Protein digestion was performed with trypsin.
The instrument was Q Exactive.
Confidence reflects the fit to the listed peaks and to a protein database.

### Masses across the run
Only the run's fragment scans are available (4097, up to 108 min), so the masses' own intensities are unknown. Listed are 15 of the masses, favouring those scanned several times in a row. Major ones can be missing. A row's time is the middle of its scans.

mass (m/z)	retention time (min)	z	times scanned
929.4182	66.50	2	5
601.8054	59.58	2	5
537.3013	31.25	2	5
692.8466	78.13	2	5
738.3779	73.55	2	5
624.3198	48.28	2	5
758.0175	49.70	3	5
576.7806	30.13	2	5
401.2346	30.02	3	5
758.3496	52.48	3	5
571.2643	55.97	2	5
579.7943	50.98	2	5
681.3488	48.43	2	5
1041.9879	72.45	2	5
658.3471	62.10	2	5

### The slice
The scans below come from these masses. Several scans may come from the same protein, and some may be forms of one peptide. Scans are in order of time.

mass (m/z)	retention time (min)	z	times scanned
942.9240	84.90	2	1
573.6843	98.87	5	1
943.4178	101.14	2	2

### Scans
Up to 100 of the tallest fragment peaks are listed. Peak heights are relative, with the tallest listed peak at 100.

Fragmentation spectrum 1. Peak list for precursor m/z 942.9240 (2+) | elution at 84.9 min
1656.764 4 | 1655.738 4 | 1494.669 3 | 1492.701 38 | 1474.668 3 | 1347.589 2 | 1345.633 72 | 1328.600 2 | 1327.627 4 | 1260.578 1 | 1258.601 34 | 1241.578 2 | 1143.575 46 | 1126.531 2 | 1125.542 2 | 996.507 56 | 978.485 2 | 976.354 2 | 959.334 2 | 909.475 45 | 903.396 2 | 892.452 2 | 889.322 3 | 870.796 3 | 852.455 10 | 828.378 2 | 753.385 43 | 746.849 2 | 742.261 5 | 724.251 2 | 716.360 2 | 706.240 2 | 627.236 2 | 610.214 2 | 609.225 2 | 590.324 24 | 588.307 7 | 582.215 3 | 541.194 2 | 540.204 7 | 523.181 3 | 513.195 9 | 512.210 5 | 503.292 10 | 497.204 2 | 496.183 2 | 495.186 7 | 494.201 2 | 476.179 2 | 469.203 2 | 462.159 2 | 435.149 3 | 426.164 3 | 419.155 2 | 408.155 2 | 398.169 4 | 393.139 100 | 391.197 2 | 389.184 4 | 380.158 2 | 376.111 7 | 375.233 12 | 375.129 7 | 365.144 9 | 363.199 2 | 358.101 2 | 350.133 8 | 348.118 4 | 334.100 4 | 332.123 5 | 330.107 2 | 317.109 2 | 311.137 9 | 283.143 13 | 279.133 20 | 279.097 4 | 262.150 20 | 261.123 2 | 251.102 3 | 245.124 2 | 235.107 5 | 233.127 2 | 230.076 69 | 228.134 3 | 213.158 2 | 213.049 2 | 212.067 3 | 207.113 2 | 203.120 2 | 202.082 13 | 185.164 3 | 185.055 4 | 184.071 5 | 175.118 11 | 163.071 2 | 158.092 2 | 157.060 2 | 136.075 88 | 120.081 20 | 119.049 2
Candidates, best first:
* NDYFSDFSGVYSQISR (confidence 99%)
Ions assigned: 175.118 = y1 +R, 262.150 = y2 +S, 375.233 = y3 +I, 503.292 = y4 +Q, 590.324 = y5 +S, 753.385 = y6 +Y, 852.455 = y7 +V, 909.475 = y8 +G, 996.507 = y9 +S, 1143.575 = y10 +F, 1258.601 = y11 +D, 1345.633 = y12 +S, 1492.701 = y13 +F, 746.849 = y13^2, 828.378 = y14^2 +Y, 230.076 = b2 +ND, 393.139 = b3 +Y, 540.204 = b4 +F, 627.236 = b5 +S, 742.261 = b6 +D, 158.092 = y1-NH3, 245.124 = y2-NH3, 892.452 = y8-NH3, 1241.578 = y11-NH3, 1327.627 = y12-H2O, 1328.600 = y12-NH3, 212.067 = b2-H2O, 213.049 = b2-NH3, 375.129 = b3-H2O, 376.111 = b3-NH3, 523.181 = b4-NH3, 609.225 = b5-H2O, 610.214 = b5-NH3, 724.251 = b6-H2O, 959.334 = b8-NH3, 202.082 = a2, 365.144 = a3, 512.210 = a4, 207.113 = int. FS-CO, 235.107 = int. FS, 251.102 = int. YS, 279.097 = int. DY, 283.143 = int. YF-CO, 311.137 = int. YF, 332.123 = int. FSD-H2O, 350.133 = int. FSD, 380.158 = int. YFS-H2O, 391.197 = int. FSGV, 398.169 = int. YFS, 426.164 = int. DYF, 497.204 = int. FSDF, 513.195 = int. DYFS, 120.081 = Imm-F, 136.075 = Imm-Y

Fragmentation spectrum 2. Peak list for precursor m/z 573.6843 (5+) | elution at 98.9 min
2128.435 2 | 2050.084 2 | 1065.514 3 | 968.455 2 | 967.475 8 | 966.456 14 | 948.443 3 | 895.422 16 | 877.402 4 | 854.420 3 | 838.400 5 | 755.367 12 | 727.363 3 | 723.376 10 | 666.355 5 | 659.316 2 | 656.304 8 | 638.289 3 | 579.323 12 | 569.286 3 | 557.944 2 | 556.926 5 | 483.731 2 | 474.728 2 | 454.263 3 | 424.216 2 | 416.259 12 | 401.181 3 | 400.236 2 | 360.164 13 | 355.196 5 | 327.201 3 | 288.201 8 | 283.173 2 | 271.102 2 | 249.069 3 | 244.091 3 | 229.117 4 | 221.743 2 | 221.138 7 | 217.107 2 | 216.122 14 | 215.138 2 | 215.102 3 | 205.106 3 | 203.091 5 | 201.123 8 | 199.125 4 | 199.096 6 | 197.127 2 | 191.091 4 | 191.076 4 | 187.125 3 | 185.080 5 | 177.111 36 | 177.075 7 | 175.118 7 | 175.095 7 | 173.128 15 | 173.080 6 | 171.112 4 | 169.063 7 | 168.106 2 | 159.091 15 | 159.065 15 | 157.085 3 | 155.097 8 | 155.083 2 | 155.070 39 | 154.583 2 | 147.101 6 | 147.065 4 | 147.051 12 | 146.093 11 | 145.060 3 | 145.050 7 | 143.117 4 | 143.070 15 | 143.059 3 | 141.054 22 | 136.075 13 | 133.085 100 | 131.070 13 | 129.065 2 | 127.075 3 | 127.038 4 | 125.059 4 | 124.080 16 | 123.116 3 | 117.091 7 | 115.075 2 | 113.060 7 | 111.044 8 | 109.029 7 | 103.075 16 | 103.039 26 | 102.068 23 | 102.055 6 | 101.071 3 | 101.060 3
Candidates, best first:
* VDWPSAVVEGGSSGSGLLTVAGDGSYQLR (confidence 99%)
Ions assigned: 175.118 = y1 +R, 288.201 = y2 +L, 416.259 = y3 +Q, 579.323 = y4 +Y, 666.355 = y5 +S, 723.376 = y6 +G, 838.400 = y7 +D, 895.422 = y8 +G, 966.456 = y9 +A, 483.731 = y9^2, 1065.514 = y10 +V, 215.102 = b2 +VD, 401.181 = b3 +W, 656.304 = b6 +PSA, 755.367 = b7 +V, 877.402 = y8-H2O, 948.443 = y9-H2O, 474.728 = y9-H2O^2, 638.289 = b6-H2O, 727.363 = a7, 244.091 = int. EGG, 355.196 = int. PSAV, 454.263 = int. PSAVV, 101.071 = Imm-Q, 102.055 = Imm-E, 136.075 = Imm-Y, 159.091 = Imm-W

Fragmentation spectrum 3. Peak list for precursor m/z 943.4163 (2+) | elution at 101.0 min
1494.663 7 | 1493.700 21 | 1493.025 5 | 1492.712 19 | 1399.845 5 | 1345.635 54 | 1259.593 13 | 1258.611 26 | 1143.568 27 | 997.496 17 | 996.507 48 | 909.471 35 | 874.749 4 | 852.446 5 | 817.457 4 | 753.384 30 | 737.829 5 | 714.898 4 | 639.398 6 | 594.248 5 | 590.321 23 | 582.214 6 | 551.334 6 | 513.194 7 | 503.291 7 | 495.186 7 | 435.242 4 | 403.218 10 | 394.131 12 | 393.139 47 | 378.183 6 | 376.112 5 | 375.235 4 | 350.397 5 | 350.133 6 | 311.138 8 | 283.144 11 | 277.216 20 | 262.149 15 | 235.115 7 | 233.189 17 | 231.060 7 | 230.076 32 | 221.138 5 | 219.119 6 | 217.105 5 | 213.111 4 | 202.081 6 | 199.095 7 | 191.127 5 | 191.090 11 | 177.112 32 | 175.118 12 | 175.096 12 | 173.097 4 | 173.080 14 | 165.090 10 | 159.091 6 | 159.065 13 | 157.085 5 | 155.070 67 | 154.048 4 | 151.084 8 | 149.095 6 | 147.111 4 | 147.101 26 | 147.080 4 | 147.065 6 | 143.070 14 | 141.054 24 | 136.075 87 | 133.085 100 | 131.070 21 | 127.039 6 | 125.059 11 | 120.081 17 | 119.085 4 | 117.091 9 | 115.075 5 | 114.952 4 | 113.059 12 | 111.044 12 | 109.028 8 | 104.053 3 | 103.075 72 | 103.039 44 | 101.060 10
Candidates, best first:
* N(+0.98)DYFSDFSGVYSQISR (confidence 25%)
* NDYFSDFSGVYSQISR via the M+1 peak (confidence 15%)
* anything else (confidence 60%)
Ions assigned for the leading candidate: 175.118 = y1 +R, 262.149 = y2 +S, 375.235 = y3 +I, 503.291 = y4 +Q, 590.321 = y5 +S, 753.384 = y6 +Y, 852.446 = y7 +V, 909.471 = y8 +G, 996.507 = y9 +S, 1143.568 = y10 +F, 1258.611 = y11 +D, 1345.635 = y12 +S, 1492.712 = y13 +F, 231.060 = b2 +N(+0.98)D, 394.131 = b3 +Y, 376.112 = b3-H2O, 350.133 = int. FSD, 513.194 = int. DYFS, 120.081 = Imm-F, 136.075 = Imm-Y, 997.496 = y9 M+1, 1493.700 = y13 M+1

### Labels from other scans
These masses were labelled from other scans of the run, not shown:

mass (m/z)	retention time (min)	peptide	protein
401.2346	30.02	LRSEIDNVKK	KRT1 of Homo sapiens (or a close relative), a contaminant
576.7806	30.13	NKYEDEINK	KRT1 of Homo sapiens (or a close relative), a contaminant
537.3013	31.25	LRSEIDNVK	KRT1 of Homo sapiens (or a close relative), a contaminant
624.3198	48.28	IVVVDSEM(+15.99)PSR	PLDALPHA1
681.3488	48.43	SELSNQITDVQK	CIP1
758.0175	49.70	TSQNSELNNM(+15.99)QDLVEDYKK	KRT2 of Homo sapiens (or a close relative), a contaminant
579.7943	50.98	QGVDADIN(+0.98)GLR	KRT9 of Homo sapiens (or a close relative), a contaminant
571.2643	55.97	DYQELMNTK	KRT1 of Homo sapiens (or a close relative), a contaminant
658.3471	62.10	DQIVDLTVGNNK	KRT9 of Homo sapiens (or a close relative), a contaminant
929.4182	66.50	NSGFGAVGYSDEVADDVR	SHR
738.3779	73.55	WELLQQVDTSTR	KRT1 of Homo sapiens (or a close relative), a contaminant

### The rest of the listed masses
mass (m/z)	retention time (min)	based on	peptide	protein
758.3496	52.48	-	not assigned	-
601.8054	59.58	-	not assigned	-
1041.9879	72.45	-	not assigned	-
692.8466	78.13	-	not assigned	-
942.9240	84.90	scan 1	NDYFSDFSGVYSQISR	-
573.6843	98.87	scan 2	VDWPSAVVEGGSSGSGLLTVAGDGSYQLR	-
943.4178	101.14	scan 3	N(+0.98)DYFSDFSGVYSQISR (only a guess)	-